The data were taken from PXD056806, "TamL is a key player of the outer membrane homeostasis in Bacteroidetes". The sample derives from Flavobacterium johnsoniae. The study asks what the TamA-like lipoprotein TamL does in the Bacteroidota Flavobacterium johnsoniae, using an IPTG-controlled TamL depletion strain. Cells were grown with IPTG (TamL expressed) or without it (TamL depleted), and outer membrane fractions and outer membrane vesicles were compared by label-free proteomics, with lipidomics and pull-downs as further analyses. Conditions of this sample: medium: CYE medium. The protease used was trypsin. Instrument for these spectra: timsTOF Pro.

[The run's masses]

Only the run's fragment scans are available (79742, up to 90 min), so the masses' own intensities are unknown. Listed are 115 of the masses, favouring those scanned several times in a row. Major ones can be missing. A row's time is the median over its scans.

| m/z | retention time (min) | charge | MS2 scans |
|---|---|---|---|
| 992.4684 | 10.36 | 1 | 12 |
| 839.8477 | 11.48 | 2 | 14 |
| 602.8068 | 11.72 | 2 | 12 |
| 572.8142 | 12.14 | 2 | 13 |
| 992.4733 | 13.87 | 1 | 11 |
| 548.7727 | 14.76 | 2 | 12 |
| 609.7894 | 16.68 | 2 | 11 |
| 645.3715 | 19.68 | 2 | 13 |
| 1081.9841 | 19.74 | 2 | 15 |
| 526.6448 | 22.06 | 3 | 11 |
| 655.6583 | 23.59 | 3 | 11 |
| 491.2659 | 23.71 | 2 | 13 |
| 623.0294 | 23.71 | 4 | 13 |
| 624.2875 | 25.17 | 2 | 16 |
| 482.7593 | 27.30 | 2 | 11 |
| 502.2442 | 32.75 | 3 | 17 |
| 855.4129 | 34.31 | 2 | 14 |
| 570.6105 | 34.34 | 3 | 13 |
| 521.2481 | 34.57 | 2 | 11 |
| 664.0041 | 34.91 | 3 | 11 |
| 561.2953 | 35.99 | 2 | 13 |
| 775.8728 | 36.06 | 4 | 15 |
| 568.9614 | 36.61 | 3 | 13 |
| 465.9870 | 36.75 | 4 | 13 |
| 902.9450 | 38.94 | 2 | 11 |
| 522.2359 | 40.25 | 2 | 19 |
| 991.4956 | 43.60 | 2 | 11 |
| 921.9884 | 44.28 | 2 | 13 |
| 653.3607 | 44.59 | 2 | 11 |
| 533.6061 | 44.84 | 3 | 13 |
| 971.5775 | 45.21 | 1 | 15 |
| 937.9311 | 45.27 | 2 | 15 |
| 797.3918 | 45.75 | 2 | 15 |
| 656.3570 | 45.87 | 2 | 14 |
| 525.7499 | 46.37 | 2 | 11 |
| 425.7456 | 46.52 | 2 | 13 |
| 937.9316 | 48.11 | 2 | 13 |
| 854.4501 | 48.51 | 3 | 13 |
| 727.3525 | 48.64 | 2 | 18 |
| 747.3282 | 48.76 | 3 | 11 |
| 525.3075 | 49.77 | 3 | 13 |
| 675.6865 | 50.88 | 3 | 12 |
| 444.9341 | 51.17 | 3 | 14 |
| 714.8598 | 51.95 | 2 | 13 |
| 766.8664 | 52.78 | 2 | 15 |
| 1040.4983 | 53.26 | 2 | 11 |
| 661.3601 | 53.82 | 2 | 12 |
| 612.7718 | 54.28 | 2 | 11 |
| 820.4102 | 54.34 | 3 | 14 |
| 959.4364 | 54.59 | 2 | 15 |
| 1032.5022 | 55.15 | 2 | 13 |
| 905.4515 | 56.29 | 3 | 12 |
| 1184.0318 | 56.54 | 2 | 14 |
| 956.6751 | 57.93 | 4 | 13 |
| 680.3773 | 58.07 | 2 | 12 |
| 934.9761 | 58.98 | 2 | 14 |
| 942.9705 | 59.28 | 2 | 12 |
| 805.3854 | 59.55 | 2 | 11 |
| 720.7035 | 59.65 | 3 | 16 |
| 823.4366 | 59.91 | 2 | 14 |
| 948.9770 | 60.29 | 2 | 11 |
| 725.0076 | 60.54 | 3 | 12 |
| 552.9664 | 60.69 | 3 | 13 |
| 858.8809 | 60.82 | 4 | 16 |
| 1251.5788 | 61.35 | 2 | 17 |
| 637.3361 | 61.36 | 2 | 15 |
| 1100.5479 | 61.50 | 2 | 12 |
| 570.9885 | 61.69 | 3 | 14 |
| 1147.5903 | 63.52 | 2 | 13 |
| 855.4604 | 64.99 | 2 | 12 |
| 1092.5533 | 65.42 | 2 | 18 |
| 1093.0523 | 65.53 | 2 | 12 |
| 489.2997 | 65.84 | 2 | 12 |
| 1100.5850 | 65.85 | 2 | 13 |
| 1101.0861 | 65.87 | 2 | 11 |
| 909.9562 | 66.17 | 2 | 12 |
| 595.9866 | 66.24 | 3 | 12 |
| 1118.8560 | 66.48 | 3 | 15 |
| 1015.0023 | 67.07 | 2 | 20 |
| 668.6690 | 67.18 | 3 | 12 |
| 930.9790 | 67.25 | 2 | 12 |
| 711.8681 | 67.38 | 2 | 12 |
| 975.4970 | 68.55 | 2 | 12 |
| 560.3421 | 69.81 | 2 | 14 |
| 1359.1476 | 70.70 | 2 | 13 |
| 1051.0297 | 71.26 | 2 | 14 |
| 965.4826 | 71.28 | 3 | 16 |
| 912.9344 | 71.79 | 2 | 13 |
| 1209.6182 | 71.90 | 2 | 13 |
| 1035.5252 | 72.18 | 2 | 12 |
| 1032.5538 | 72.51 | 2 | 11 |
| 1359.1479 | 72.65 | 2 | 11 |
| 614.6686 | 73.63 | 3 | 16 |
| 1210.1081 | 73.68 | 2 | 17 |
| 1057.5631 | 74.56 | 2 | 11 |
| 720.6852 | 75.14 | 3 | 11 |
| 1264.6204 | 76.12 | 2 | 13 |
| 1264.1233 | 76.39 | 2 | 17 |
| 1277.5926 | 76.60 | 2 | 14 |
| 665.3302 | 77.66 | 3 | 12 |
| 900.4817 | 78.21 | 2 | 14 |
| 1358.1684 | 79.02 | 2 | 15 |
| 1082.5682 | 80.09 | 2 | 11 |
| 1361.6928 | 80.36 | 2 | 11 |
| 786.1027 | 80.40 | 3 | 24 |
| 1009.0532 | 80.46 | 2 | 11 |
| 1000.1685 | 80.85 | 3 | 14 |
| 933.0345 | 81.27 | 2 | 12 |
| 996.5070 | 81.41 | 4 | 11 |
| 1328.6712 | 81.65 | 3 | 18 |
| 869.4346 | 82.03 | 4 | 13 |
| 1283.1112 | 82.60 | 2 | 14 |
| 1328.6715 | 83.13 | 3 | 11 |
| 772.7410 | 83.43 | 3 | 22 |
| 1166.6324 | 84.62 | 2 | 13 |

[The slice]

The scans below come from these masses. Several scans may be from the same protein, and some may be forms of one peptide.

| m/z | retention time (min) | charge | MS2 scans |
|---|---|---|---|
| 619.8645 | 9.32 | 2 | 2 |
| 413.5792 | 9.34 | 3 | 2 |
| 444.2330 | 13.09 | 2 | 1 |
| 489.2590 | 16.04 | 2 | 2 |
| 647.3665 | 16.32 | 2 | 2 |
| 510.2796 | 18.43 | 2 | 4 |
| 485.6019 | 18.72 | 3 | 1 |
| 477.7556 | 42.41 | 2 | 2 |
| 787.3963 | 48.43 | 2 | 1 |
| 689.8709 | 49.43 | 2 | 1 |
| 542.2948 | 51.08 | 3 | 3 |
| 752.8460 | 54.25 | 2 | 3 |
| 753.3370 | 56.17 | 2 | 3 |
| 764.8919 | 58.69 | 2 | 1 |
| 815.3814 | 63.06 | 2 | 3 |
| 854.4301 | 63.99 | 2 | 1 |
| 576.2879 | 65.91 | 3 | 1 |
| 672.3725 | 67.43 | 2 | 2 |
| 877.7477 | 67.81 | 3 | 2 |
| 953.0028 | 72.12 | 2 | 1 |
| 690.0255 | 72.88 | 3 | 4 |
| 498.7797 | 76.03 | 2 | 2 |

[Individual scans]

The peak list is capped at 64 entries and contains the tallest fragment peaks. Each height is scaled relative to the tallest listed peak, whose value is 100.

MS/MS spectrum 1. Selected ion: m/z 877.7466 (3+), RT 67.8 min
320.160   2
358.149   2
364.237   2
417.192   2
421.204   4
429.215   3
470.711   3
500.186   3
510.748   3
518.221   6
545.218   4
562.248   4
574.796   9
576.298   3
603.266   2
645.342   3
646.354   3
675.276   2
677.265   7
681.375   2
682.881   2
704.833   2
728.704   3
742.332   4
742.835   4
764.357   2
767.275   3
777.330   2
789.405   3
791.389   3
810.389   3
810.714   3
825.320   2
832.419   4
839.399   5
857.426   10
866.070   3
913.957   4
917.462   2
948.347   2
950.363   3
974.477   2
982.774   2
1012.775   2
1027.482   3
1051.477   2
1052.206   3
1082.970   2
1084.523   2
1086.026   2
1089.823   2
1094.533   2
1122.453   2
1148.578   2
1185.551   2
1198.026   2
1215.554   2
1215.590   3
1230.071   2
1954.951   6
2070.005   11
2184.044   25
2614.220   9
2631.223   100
Putative peptide: FGGWNDQYSTDLVKYPDGIYHR
Chance of being right: 0.90
From: TonB-dependent siderophore receptor (Fjoh_2280, A5FHK7)
Peaks accounted for: 358.149 [internal-GWN] | 429.215 [y7^2] | 510.748 [y8^2] | 545.218 [b5-17] | 562.248 [b5] | 574.796 [y9^2] | 645.342 [y5] | 677.265 [b6] | 832.419 [y14^2] | 857.426 [y7] | 913.957 [y15^2] | 950.363 [b8-18] | 1148.578 [y9] | 1185.551 [y19^2] | 1954.951 [y16] | 2070.005 [y17] | 2184.044 [y18] | 2631.223 [prec]

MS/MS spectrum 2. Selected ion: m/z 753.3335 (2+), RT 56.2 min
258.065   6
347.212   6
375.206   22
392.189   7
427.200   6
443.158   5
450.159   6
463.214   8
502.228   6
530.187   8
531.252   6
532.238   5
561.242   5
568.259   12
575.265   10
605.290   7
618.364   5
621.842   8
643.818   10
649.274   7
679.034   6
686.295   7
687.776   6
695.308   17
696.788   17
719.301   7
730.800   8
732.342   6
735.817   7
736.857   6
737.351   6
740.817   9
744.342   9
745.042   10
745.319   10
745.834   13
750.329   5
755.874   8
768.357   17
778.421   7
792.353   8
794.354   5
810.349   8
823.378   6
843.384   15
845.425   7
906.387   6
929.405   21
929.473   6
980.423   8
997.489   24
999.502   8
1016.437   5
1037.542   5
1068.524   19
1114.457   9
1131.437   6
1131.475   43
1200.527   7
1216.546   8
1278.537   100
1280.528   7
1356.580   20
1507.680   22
Putative peptide: LNFN[+0.9840]SSFQNYDR
Chance of being right: 0.99
From: TonB-dependent siderophore receptor (Fjoh_2280, A5FHK7)
Peaks accounted for: 347.212 [a3] | 375.206 [b3] | 687.776 [y11-18^2] | 695.308 [y5] | 696.788 [y11^2] | 744.342 [prec-18^2] | 929.405 [y7] | 1016.437 [y8] | 1114.457 [y9-17] | 1131.475 [y9] | 1216.546 [b10] | 1278.537 [y10]

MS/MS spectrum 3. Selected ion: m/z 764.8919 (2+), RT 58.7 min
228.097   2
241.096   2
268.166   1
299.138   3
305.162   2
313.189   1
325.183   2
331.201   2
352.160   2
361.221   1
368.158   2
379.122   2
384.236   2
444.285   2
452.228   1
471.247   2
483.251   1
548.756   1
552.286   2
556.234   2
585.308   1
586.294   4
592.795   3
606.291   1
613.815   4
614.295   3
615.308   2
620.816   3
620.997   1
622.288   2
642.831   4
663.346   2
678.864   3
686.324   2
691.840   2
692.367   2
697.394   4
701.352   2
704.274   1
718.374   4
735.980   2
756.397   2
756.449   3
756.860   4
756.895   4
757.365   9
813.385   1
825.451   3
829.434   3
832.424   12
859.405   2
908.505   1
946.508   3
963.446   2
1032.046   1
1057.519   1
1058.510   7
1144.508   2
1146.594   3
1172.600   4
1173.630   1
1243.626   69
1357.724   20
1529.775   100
Putative peptide: ATLPNSINLDESVR
Chance of being right: 0.90
From: Cobalt-zinc-cadmium resistance protein CzcA (SAMN05444388_10749, A0A1M5QJB6)
Peaks accounted for: 268.166 [b3-18] | 299.138 [internal-PNS] | 361.221 [y3] | 613.815 [y11-17^2] | 678.864 [y12^2] | 697.394 [b7] | 701.352 [y6-17] | 718.374 [y6] | 756.397 [prec-17^2] | 832.424 [y7] | 1146.594 [y10] | 1243.626 [y11]

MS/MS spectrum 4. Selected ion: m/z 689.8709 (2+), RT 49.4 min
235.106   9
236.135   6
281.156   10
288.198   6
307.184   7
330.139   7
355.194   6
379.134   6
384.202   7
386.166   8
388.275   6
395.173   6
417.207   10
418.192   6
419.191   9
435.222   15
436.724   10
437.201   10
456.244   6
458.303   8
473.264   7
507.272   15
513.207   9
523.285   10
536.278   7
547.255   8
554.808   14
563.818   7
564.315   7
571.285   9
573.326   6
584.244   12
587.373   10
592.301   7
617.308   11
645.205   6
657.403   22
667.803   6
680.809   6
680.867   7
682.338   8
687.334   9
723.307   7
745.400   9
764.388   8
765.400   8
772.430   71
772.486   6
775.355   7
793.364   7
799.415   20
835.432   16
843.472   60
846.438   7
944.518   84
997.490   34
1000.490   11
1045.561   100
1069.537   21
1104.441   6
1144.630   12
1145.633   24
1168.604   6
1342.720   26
Putative peptide: YAVTTADAQAVIR
Chance of being right: 0.99
From: Cobalt-zinc-cadmium resistance protein CzcA (SAMN05444388_10749, A0A1M5QJB6)
Peaks accounted for: 235.106 [b2] | 288.198 [y2] | 386.166 [internal-ADAQ] | 417.207 [b4-18] | 435.222 [b4] | 458.303 [y4] | 523.285 [y10^2] | 536.278 [b5] | 563.818 [y11-18^2] | 564.315 [y11-17^2] | 657.403 [y6] | 680.867 [prec-18^2] | 772.430 [y7] | 775.355 [b8-18] | 793.364 [b8] | 843.472 [y8] | 944.518 [y9] | 1045.561 [y10] | 1144.630 [y11]

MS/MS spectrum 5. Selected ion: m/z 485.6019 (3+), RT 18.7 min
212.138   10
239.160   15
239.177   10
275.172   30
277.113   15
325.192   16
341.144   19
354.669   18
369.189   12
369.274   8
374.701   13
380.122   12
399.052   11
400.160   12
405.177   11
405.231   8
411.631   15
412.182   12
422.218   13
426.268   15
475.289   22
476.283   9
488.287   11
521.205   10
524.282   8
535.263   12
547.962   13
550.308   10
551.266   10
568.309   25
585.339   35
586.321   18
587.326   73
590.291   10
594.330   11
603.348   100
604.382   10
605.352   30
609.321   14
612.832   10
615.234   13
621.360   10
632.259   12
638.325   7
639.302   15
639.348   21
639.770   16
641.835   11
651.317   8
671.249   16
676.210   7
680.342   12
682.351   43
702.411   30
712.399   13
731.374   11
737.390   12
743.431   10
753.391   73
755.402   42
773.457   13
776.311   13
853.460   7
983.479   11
Putative peptide: NVKPENAVQTVGAK
Chance of being right: 0.90
From: TonB-dependent siderophore receptor (Fjoh_2280, A5FHK7)
Peaks accounted for: 275.172 [y3] | 325.192 [b3-17] | 341.144 [internal-PEN] | 412.182 [internal-PENA] | 475.289 [y5] | 568.309 [b5] | 585.339 [y6-18] | 586.321 [y6-17] | 603.348 [y6] | 612.832 [y12-17^2] | 682.351 [b6] | 702.411 [y7] | 753.391 [b7] | 773.457 [y8]

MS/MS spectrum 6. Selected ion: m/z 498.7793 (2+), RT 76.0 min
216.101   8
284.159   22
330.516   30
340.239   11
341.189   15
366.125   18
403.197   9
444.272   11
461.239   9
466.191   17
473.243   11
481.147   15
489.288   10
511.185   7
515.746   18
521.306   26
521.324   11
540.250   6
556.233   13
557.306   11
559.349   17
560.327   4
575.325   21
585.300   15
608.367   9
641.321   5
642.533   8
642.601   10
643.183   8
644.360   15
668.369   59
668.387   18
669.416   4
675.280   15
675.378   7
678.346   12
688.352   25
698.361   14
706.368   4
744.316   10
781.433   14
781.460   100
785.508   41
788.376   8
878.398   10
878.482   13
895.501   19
Putative peptide: TNLFNLFK
Chance of being right: 0.99
From: Cobalt-zinc-cadmium resistance protein CzcA (SAMN05444388_10749, A0A1M5QJB6)
Peaks accounted for: 216.101 [b2] | 521.306 [y4] | 668.369 [y5] | 781.460 [y6] | 878.482 [y7-17] | 895.501 [y7]

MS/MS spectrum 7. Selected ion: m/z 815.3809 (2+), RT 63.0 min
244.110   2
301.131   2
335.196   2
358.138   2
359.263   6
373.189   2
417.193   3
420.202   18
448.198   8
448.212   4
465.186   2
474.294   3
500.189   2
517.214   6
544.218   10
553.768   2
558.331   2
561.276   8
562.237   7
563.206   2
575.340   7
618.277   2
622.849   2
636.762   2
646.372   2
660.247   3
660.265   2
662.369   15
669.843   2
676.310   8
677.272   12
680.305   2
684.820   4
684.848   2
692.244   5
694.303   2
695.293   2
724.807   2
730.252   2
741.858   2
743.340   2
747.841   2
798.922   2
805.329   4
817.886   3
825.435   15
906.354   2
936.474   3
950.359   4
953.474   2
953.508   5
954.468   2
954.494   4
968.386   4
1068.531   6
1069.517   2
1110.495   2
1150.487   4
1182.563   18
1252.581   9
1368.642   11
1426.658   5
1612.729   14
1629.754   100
Relative to scan 1, this peptide measures about 1001.47 Da lighter. Shared peaks include that scan's b5 and b6. Shifted by that mass, divided by the ion's charge: scan 1's y17 to 1068.531 (y9 here), y18 to 1182.563 (y10 here), y19^2 to 684.820 (y11^2 here).
Putative peptide: FGGWNDQYSTDLVK
Chance of being right: 0.99
From: TonB-dependent siderophore receptor (Fjoh_2280, A5FHK7)
Peaks accounted for: 244.110 [b3-18] | 301.131 [internal-GGW] | 358.138 [internal-NDQ] | 359.263 [y3] | 420.202 [a4] | 448.198 [b4] | 474.294 [y4] | 544.218 [internal-WNDQ] | 562.237 [b5] | 575.340 [y5] | 660.247 [b6-17] | 662.369 [y6] | 676.310 [y11-17^2] | 677.272 [b6] | 684.820 [y11^2] | 741.858 [y13^2] | 805.329 [b7] | 825.435 [y7] | 936.474 [y8-17] | 953.508 [y8] | 968.386 [b8] | 1068.531 [y9] | 1182.563 [y10] | 1368.642 [y11] | 1629.754 [prec]

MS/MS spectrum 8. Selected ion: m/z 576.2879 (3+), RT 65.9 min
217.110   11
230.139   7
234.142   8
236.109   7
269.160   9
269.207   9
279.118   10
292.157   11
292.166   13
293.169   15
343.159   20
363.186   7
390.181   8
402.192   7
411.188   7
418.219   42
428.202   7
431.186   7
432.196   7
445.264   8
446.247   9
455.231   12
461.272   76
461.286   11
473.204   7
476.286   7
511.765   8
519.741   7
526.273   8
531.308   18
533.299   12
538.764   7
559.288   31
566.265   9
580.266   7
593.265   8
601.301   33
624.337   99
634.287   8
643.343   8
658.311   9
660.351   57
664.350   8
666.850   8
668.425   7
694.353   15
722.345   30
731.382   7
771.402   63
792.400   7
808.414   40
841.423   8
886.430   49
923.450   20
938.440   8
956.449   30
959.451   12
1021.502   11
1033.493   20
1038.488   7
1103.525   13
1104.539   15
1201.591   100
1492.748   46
Putative peptide: AYYKPAFDFYGGLSK
Chance of being right: 0.99
From: TonB-dependent siderophore receptor (Fjoh_2280, A5FHK7)
Peaks accounted for: 234.142 [y2] | 292.166 [internal-YK] | 455.231 [internal-YYK] | 461.272 [y5] | 526.273 [b4] | 601.301 [y11^2] | 624.337 [y6] | 694.353 [b6] | 771.402 [y7] | 841.423 [b7] | 886.430 [y8] | 938.440 [b8-18] | 956.449 [b8] | 1033.493 [y9] | 1103.525 [b9] | 1104.539 [y10] | 1201.591 [y11] | 1492.748 [y13]

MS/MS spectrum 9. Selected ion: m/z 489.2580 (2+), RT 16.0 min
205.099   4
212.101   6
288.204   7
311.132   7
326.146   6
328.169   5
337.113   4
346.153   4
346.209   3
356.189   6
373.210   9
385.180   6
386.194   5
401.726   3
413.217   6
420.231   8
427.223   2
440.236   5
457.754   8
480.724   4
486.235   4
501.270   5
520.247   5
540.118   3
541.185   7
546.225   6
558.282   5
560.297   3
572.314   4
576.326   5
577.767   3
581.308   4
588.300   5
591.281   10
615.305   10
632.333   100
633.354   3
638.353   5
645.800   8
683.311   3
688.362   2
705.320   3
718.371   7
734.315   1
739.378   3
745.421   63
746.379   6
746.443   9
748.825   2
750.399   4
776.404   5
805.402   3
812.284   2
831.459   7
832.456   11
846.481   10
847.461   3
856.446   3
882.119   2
Putative peptide: MTIGGQAATK
Chance of being right: 0.85
From: Cobalt-zinc-cadmium resistance protein CzcA (SAMN05444388_10749, A0A1M5QJB6)
Peaks accounted for: 205.099 [a2] | 328.169 [b3-18] | 373.210 [y8^2] | 501.270 [y5-17] | 558.282 [y6-17] | 615.305 [y7-17] | 632.333 [y7] | 745.421 [y8] | 846.481 [y9]

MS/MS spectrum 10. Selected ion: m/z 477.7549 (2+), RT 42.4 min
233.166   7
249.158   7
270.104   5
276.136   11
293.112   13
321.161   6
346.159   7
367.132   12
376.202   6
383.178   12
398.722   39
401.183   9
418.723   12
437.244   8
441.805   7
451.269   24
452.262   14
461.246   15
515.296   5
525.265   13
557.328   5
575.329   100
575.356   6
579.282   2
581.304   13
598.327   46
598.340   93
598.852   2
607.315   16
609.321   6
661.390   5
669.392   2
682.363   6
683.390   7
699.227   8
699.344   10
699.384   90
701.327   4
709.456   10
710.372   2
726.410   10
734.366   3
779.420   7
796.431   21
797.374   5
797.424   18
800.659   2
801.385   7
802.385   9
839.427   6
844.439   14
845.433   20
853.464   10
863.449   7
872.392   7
Putative peptide: TGPTFIYR
Chance of being right: 0.99
From: Cobalt-zinc-cadmium resistance protein CzcA (SAMN05444388_10749, A0A1M5QJB6)
Peaks accounted for: 321.161 [y2-17] | 398.722 [y6^2] | 418.723 [y7-17^2] | 451.269 [y3] | 581.304 [y4-17] | 598.340 [y4] | 682.363 [y5-17] | 699.384 [y5] | 779.420 [y6-17] | 796.431 [y6] | 853.464 [y7]

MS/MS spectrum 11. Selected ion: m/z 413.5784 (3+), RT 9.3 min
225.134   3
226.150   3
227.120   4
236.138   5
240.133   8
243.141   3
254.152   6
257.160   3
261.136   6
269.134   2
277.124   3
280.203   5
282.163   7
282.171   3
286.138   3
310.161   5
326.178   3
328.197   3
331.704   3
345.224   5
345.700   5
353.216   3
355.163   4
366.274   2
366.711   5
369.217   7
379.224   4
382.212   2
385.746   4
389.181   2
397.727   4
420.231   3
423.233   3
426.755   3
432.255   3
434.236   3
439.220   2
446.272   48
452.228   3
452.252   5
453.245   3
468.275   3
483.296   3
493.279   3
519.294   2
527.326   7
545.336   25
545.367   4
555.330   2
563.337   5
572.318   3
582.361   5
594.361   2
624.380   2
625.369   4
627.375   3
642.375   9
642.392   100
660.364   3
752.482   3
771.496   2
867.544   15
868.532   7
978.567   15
Putative peptide: NKEPKPVTAVR
Chance of being right: 0.99
From: TonB-dependent siderophore receptor (Fjoh_2280, A5FHK7)
Peaks accounted for: 225.134 [b2-18] | 243.141 [b2] | 257.160 [y2-17] | 328.197 [y3-17] | 345.224 [y3] | 355.163 [b3-17] | 385.746 [y7^2] | 446.272 [y4] | 452.252 [internal-EPKP] | 527.326 [y5-18] | 545.336 [y5] | 594.361 [internal-PKPVTA] | 624.380 [y6-18] | 625.369 [y6-17] | 642.392 [y6] | 752.482 [y7-18] | 867.544 [y8] | 978.567 [y9-18]

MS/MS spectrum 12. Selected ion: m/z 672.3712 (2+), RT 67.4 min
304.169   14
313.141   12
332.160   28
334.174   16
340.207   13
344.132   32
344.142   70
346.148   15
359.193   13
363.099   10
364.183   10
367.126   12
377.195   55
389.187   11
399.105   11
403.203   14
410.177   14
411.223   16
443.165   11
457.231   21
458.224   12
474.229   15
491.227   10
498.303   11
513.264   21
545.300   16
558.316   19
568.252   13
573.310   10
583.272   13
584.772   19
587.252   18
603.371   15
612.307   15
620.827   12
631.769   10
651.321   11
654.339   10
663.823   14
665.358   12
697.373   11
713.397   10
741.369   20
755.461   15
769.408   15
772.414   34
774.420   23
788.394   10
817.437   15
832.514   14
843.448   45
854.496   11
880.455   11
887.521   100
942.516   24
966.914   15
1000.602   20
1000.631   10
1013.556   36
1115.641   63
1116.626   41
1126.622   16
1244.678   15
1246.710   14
Putative peptide: VEDIGNILIETK
Chance of being right: 0.90
From: Cobalt-zinc-cadmium resistance protein CzcA (SAMN05444388_10749, A0A1M5QJB6)
Peaks accounted for: 344.142 [b3] | 359.193 [y3-18] | 457.231 [b4] | 558.316 [y10^2] | 603.371 [y5] | 741.369 [b7] | 887.521 [y8] | 1000.602 [y9] | 1115.641 [y10] | 1244.678 [y11]

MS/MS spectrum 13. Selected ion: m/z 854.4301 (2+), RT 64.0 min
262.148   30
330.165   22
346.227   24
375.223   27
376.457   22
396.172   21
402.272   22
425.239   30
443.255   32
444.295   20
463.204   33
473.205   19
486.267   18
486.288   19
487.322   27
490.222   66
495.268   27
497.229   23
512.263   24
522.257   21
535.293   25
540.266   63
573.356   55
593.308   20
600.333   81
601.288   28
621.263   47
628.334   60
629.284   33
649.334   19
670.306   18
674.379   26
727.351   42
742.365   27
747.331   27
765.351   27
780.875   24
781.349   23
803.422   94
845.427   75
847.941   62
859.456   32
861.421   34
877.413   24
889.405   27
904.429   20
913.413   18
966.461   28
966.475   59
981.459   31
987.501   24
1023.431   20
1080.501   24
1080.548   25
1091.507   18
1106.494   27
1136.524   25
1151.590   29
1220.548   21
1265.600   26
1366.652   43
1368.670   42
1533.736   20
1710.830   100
Putative peptide: unassigned

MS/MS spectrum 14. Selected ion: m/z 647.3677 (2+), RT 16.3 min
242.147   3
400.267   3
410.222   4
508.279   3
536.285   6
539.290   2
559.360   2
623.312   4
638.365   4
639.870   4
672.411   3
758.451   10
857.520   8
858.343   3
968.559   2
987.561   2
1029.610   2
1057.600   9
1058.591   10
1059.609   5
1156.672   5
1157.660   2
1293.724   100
Putative peptide: HVAEVSISAKPR
Chance of being right: 0.99
From: Cobalt-zinc-cadmium resistance protein CzcA (SAMN05444388_10749, A0A1M5QJB6)
Peaks accounted for: 400.267 [y3] | 536.285 [b5] | 623.312 [b6] | 638.365 [prec-18^2] | 758.451 [y7] | 857.520 [y8] | 968.559 [y9-18] | 1057.600 [y10] | 1156.672 [y11] | 1293.724 [prec]

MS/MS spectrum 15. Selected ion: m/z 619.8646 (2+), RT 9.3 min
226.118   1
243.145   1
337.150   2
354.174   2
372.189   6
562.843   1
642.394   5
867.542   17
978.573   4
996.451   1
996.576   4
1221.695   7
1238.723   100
Same neutral mass as scan 11, in a different charge state and at about the same time. The peaks in common include scan 11's b2, y6 and y8.
Putative peptide: NKEPKPVTAVR
Chance of being right: 0.90
From: TonB-dependent siderophore receptor (Fjoh_2280, A5FHK7)
Peaks accounted for: 226.118 [b2-17] | 243.145 [b2] | 354.174 [b3-18] | 372.189 [b3] | 562.843 [y10^2] | 642.394 [y6] | 867.542 [y8] | 978.573 [y9-18] | 996.576 [y9] | 1238.723 [prec]

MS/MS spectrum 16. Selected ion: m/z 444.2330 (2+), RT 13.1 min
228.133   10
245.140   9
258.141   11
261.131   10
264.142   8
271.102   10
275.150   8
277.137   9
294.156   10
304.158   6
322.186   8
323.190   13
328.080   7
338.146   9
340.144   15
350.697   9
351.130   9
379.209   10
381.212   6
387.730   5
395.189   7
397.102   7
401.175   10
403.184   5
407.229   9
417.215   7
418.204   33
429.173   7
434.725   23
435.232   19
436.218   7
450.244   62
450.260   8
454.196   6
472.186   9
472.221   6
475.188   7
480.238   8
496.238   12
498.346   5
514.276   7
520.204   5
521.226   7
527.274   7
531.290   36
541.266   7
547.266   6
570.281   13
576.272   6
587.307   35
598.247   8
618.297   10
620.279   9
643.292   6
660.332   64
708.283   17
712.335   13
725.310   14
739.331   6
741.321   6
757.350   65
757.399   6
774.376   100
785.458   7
Putative peptide: LNELNER
Chance of being right: 0.50
Competing matches: LNEINER, 0.50
The I/L forms fit the peaks equally well.
From: Cobalt-zinc-cadmium resistance protein CzcA (SAMN05444388_10749, A0A1M5QJB6)
Peaks accounted for, assuming the first: 228.133 [b2] | 304.158 [y2] | 340.144 [b3-17] | 401.175 [y3-17] | 418.204 [y3] | 435.232 [prec-18^2] | 531.290 [y4] | 643.292 [y5-17] | 660.332 [y5] | 757.350 [y6-17] | 774.376 [y6]

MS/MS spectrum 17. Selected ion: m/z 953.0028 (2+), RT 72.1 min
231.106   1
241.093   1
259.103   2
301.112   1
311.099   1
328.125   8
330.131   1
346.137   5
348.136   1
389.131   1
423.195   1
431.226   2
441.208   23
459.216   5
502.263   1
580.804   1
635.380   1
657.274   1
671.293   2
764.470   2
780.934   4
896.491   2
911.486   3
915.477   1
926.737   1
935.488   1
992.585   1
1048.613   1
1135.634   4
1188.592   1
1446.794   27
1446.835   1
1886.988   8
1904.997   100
Putative peptide: NSGSIPDVSGLDKVEFLK
Chance of being right: 0.90
From: TonB-dependent siderophore receptor (Fjoh_2280, A5FHK7)
Peaks accounted for: 231.106 [a3] | 241.093 [b3-18] | 259.103 [b3] | 328.125 [b4-18] | 346.137 [b4] | 431.226 [a5] | 441.208 [b5-18] | 459.216 [b5] | 635.380 [y5] | 671.293 [b7] | 1048.613 [y9] | 1135.634 [y10] | 1446.794 [y13] | 1904.997 [prec]

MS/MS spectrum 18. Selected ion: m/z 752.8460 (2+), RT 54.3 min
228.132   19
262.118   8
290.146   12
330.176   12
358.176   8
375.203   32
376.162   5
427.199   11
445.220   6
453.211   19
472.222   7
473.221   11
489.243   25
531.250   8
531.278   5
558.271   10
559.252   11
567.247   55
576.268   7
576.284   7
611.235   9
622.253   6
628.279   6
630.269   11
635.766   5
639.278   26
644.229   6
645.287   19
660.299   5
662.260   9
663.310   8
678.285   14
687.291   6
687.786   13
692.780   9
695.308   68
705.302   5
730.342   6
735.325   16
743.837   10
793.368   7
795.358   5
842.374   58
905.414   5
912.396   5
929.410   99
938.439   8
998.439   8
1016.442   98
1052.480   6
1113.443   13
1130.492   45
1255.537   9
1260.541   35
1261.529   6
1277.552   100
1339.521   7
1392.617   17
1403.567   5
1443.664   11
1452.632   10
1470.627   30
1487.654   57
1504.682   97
Compared with scan 2, the neutral mass is about 0.97 Da lighter. The peaks in common include that scan's b3, y5, y7 and y8. Moved by the same mass: that scan's y9 to 1130.492, y10 to 1277.552.
Putative peptide: LNFNSSFQNYDR
Chance of being right: 0.99
From: TonB-dependent siderophore receptor (Fjoh_2280, A5FHK7)
Peaks accounted for: 228.132 [b2] | 262.118 [internal-NF] | 290.146 [y2] | 358.176 [b3-17] | 375.203 [b3] | 376.162 [internal-NFN] | 453.211 [y3] | 472.222 [b4-17] | 489.243 [b4] | 558.271 [b5-18] | 559.252 [b5-17] | 567.247 [y4] | 576.284 [b5] | 630.269 [y10-18^2] | 639.278 [y10^2] | 645.287 [b6-18] | 663.310 [b6] | 678.285 [y5-17] | 687.291 [y11-18^2] | 687.786 [y11-17^2] | 695.308 [y5] | 743.837 [prec-18^2] | 842.374 [y6] | 912.396 [y7-17] | 929.410 [y7] | 938.439 [b8] | 998.439 [y8-18] | 1016.442 [y8] | 1052.480 [b9] | 1113.443 [y9-17] | 1130.492 [y9] | 1260.541 [y10-17] | 1277.552 [y10] | 1504.682 [prec]

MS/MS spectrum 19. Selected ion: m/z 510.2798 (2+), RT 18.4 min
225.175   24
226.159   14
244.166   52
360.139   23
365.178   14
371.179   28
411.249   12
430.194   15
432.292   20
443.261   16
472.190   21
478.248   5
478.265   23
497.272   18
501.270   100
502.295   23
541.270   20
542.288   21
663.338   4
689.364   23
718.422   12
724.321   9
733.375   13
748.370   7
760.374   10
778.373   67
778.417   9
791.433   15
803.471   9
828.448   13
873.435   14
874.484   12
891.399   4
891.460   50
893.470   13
Putative peptide: KLDNAFSPK
Chance of being right: 0.99
From: TonB-dependent siderophore receptor (Fjoh_2280, A5FHK7)
Peaks accounted for: 244.166 [y2] | 478.265 [y4] | 501.270 [prec-18^2] | 542.288 [b5] | 663.338 [y6] | 689.364 [b6] | 760.374 [y7-18] | 778.373 [y7] | 873.435 [b8] | 891.460 [y8]

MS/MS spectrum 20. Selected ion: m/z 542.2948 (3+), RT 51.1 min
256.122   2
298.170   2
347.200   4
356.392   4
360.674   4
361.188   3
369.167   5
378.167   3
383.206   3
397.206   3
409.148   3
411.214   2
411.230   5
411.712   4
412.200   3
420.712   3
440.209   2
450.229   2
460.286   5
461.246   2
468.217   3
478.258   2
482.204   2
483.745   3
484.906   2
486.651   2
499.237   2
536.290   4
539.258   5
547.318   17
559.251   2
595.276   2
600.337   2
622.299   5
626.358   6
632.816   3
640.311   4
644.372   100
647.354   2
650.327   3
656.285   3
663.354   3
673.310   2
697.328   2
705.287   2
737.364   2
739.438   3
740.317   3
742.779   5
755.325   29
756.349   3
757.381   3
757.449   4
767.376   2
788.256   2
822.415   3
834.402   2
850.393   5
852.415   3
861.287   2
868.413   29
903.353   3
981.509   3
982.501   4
Putative peptide: TATHQTDILPSLATR
Chance of being right: 0.99
From: Beta-ketoacyl-acyl-carrier-protein synthase I (Fjoh_0446, A5FMT1)
Peaks accounted for: 347.200 [y3] | 369.167 [b7-18^2] | 378.167 [b7^2] | 460.286 [y4] | 468.217 [internal-THQT] | 536.290 [prec-18^3] | 539.258 [b5] | 547.318 [y5] | 622.299 [b6-18] | 626.358 [y6-18] | 640.311 [b6] | 644.372 [y6] | 739.438 [y7-18] | 755.325 [b7] | 757.449 [y7] | 850.393 [b8-18] | 868.413 [b8] | 981.509 [b9]

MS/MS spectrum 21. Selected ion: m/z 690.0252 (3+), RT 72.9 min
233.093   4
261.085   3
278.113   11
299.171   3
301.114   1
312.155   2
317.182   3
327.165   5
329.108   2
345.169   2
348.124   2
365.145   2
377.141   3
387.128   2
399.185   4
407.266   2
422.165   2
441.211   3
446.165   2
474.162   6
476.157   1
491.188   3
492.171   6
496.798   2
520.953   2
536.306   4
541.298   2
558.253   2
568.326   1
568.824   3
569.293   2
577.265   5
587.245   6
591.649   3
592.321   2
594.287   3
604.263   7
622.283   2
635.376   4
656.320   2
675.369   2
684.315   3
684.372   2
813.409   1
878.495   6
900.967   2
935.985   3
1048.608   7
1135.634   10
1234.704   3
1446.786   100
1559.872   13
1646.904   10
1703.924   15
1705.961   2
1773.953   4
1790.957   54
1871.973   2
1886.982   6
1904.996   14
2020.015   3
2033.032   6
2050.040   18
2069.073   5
Compared with scan 17, this peptide measures about 163.06 Da heavier. Recurring here: that scan's y5, y9, y10 and y13. Shifted by that mass: that scan's b3 to 422.165 (b4 here), b5 to 622.283 (b6 here).
Putative peptide: YNSGSIPDVSGLDKVEFLK
Chance of being right: 0.99
From: TonB-dependent siderophore receptor (Fjoh_2280, A5FHK7)
Peaks accounted for: 261.085 [b2-17] | 278.113 [b2] | 312.155 [internal-PDV] | 348.124 [b3-17] | 365.145 [b3] | 399.185 [internal-PDVS] | 407.266 [y3] | 422.165 [b4] | 491.188 [b5-18] | 492.171 [b5-17] | 536.306 [y4] | 568.326 [y10^2] | 569.293 [internal-PDVSGL] | 594.287 [a6] | 622.283 [b6] | 635.376 [y5] | 675.369 [y12^2] | 878.495 [y7] | 1048.608 [y9] | 1135.634 [y10] | 1234.704 [y11] | 1446.786 [y13] | 1559.872 [y14] | 1646.904 [y15] | 1703.924 [y16] | 1790.957 [y17] | 1886.982 [y18-18] | 1904.996 [y18]

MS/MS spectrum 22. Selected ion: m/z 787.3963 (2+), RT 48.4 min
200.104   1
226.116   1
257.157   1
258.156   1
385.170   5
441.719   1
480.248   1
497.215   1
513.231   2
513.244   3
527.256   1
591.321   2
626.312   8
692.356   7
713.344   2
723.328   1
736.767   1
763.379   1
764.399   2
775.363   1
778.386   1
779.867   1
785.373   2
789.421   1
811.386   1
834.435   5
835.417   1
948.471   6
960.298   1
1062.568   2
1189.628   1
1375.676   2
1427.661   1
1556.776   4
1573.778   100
Putative peptide: unidentified

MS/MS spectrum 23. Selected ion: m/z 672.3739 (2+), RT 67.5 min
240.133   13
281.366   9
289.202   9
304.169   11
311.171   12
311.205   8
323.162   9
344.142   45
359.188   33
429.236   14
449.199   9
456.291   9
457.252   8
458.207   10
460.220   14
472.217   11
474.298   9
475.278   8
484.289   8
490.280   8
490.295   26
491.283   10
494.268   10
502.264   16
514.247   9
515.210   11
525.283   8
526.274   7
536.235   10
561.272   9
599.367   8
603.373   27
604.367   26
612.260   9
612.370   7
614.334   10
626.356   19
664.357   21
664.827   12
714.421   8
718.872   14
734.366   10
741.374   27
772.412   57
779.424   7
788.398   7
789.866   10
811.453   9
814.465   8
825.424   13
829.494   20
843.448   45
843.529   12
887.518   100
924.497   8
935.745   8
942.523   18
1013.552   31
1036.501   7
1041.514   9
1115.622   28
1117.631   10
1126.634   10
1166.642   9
The same precursor as scan 12 and at about the same time. Recurring here: that scan's b3, b7, y5, y8 and y10.
Putative peptide: VEDIGNILIETK
Chance of being right: 0.99
From: Cobalt-zinc-cadmium resistance protein CzcA (SAMN05444388_10749, A0A1M5QJB6)
Peaks accounted for: 344.142 [b3] | 359.188 [y3-18] | 490.280 [y4] | 514.247 [b5] | 603.373 [y5] | 614.334 [y11-17^2] | 741.374 [b7] | 887.518 [y8] | 1115.622 [y10]

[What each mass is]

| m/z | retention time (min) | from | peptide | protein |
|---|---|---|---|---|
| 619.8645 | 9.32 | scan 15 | NKEPKPVTAVR | TonB-dependent siderophore receptor (A5FHK7) |
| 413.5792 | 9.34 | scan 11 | NKEPKPVTAVR | TonB-dependent siderophore receptor (A5FHK7) |
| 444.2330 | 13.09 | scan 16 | LNELNER (I or L uncertain) | Cobalt-zinc-cadmium resistance protein CzcA (A0A1M5QJB6) |
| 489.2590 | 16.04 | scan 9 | MTIGGQAATK | Cobalt-zinc-cadmium resistance protein CzcA (A0A1M5QJB6) |
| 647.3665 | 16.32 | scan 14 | HVAEVSISAKPR | Cobalt-zinc-cadmium resistance protein CzcA (A0A1M5QJB6) |
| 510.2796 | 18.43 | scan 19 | KLDNAFSPK | TonB-dependent siderophore receptor (A5FHK7) |
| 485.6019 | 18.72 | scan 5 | NVKPENAVQTVGAK | TonB-dependent siderophore receptor (A5FHK7) |
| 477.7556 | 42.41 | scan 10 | TGPTFIYR | Cobalt-zinc-cadmium resistance protein CzcA (A0A1M5QJB6) |
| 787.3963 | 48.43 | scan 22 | no label | - |
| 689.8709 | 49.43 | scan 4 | YAVTTADAQAVIR | Cobalt-zinc-cadmium resistance protein CzcA (A0A1M5QJB6) |
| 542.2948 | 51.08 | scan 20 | TATHQTDILPSLATR | Beta-ketoacyl-acyl-carrier-protein synthase I (A5FMT1) |
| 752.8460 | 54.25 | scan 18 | LNFNSSFQNYDR | TonB-dependent siderophore receptor (A5FHK7) |
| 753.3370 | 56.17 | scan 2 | LNFN[+0.9840]SSFQNYDR | TonB-dependent siderophore receptor (A5FHK7) |
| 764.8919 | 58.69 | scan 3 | ATLPNSINLDESVR | Cobalt-zinc-cadmium resistance protein CzcA (A0A1M5QJB6) |
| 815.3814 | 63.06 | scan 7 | FGGWNDQYSTDLVK | TonB-dependent siderophore receptor (A5FHK7) |
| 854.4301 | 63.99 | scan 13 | no label | - |
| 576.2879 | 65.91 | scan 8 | AYYKPAFDFYGGLSK | TonB-dependent siderophore receptor (A5FHK7) |
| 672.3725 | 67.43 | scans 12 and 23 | VEDIGNILIETK | Cobalt-zinc-cadmium resistance protein CzcA (A0A1M5QJB6) |
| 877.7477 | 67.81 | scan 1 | FGGWNDQYSTDLVKYPDGIYHR | TonB-dependent siderophore receptor (A5FHK7) |
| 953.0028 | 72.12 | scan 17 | NSGSIPDVSGLDKVEFLK | TonB-dependent siderophore receptor (A5FHK7) |
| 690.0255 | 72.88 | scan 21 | YNSGSIPDVSGLDKVEFLK | TonB-dependent siderophore receptor (A5FHK7) |
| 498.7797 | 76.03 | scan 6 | TNLFNLFK | Cobalt-zinc-cadmium resistance protein CzcA (A0A1M5QJB6) |

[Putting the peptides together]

- Scans 1, 2, 5, 7, 8, 11, 15, 17, 18, 19 and 21: 9 peptides of TonB-dependent siderophore receptor (Fjoh_2280, A5FHK7). These scans cover residues 50-60, 130-148, 187-201, 303-314, 462-484 and 661-682 of its 742 residues.
- Scans 3, 4, 6, 9, 10, 12, 14, 16 and 23: 8 peptides of Cobalt-zinc-cadmium resistance protein CzcA (SAMN05444388_10749, A0A1M5QJB6). These scans cover residues 238-249, 258-269, 305-311, 518-525, 569-582, 732-754 and 804-811 of its 1034 residues.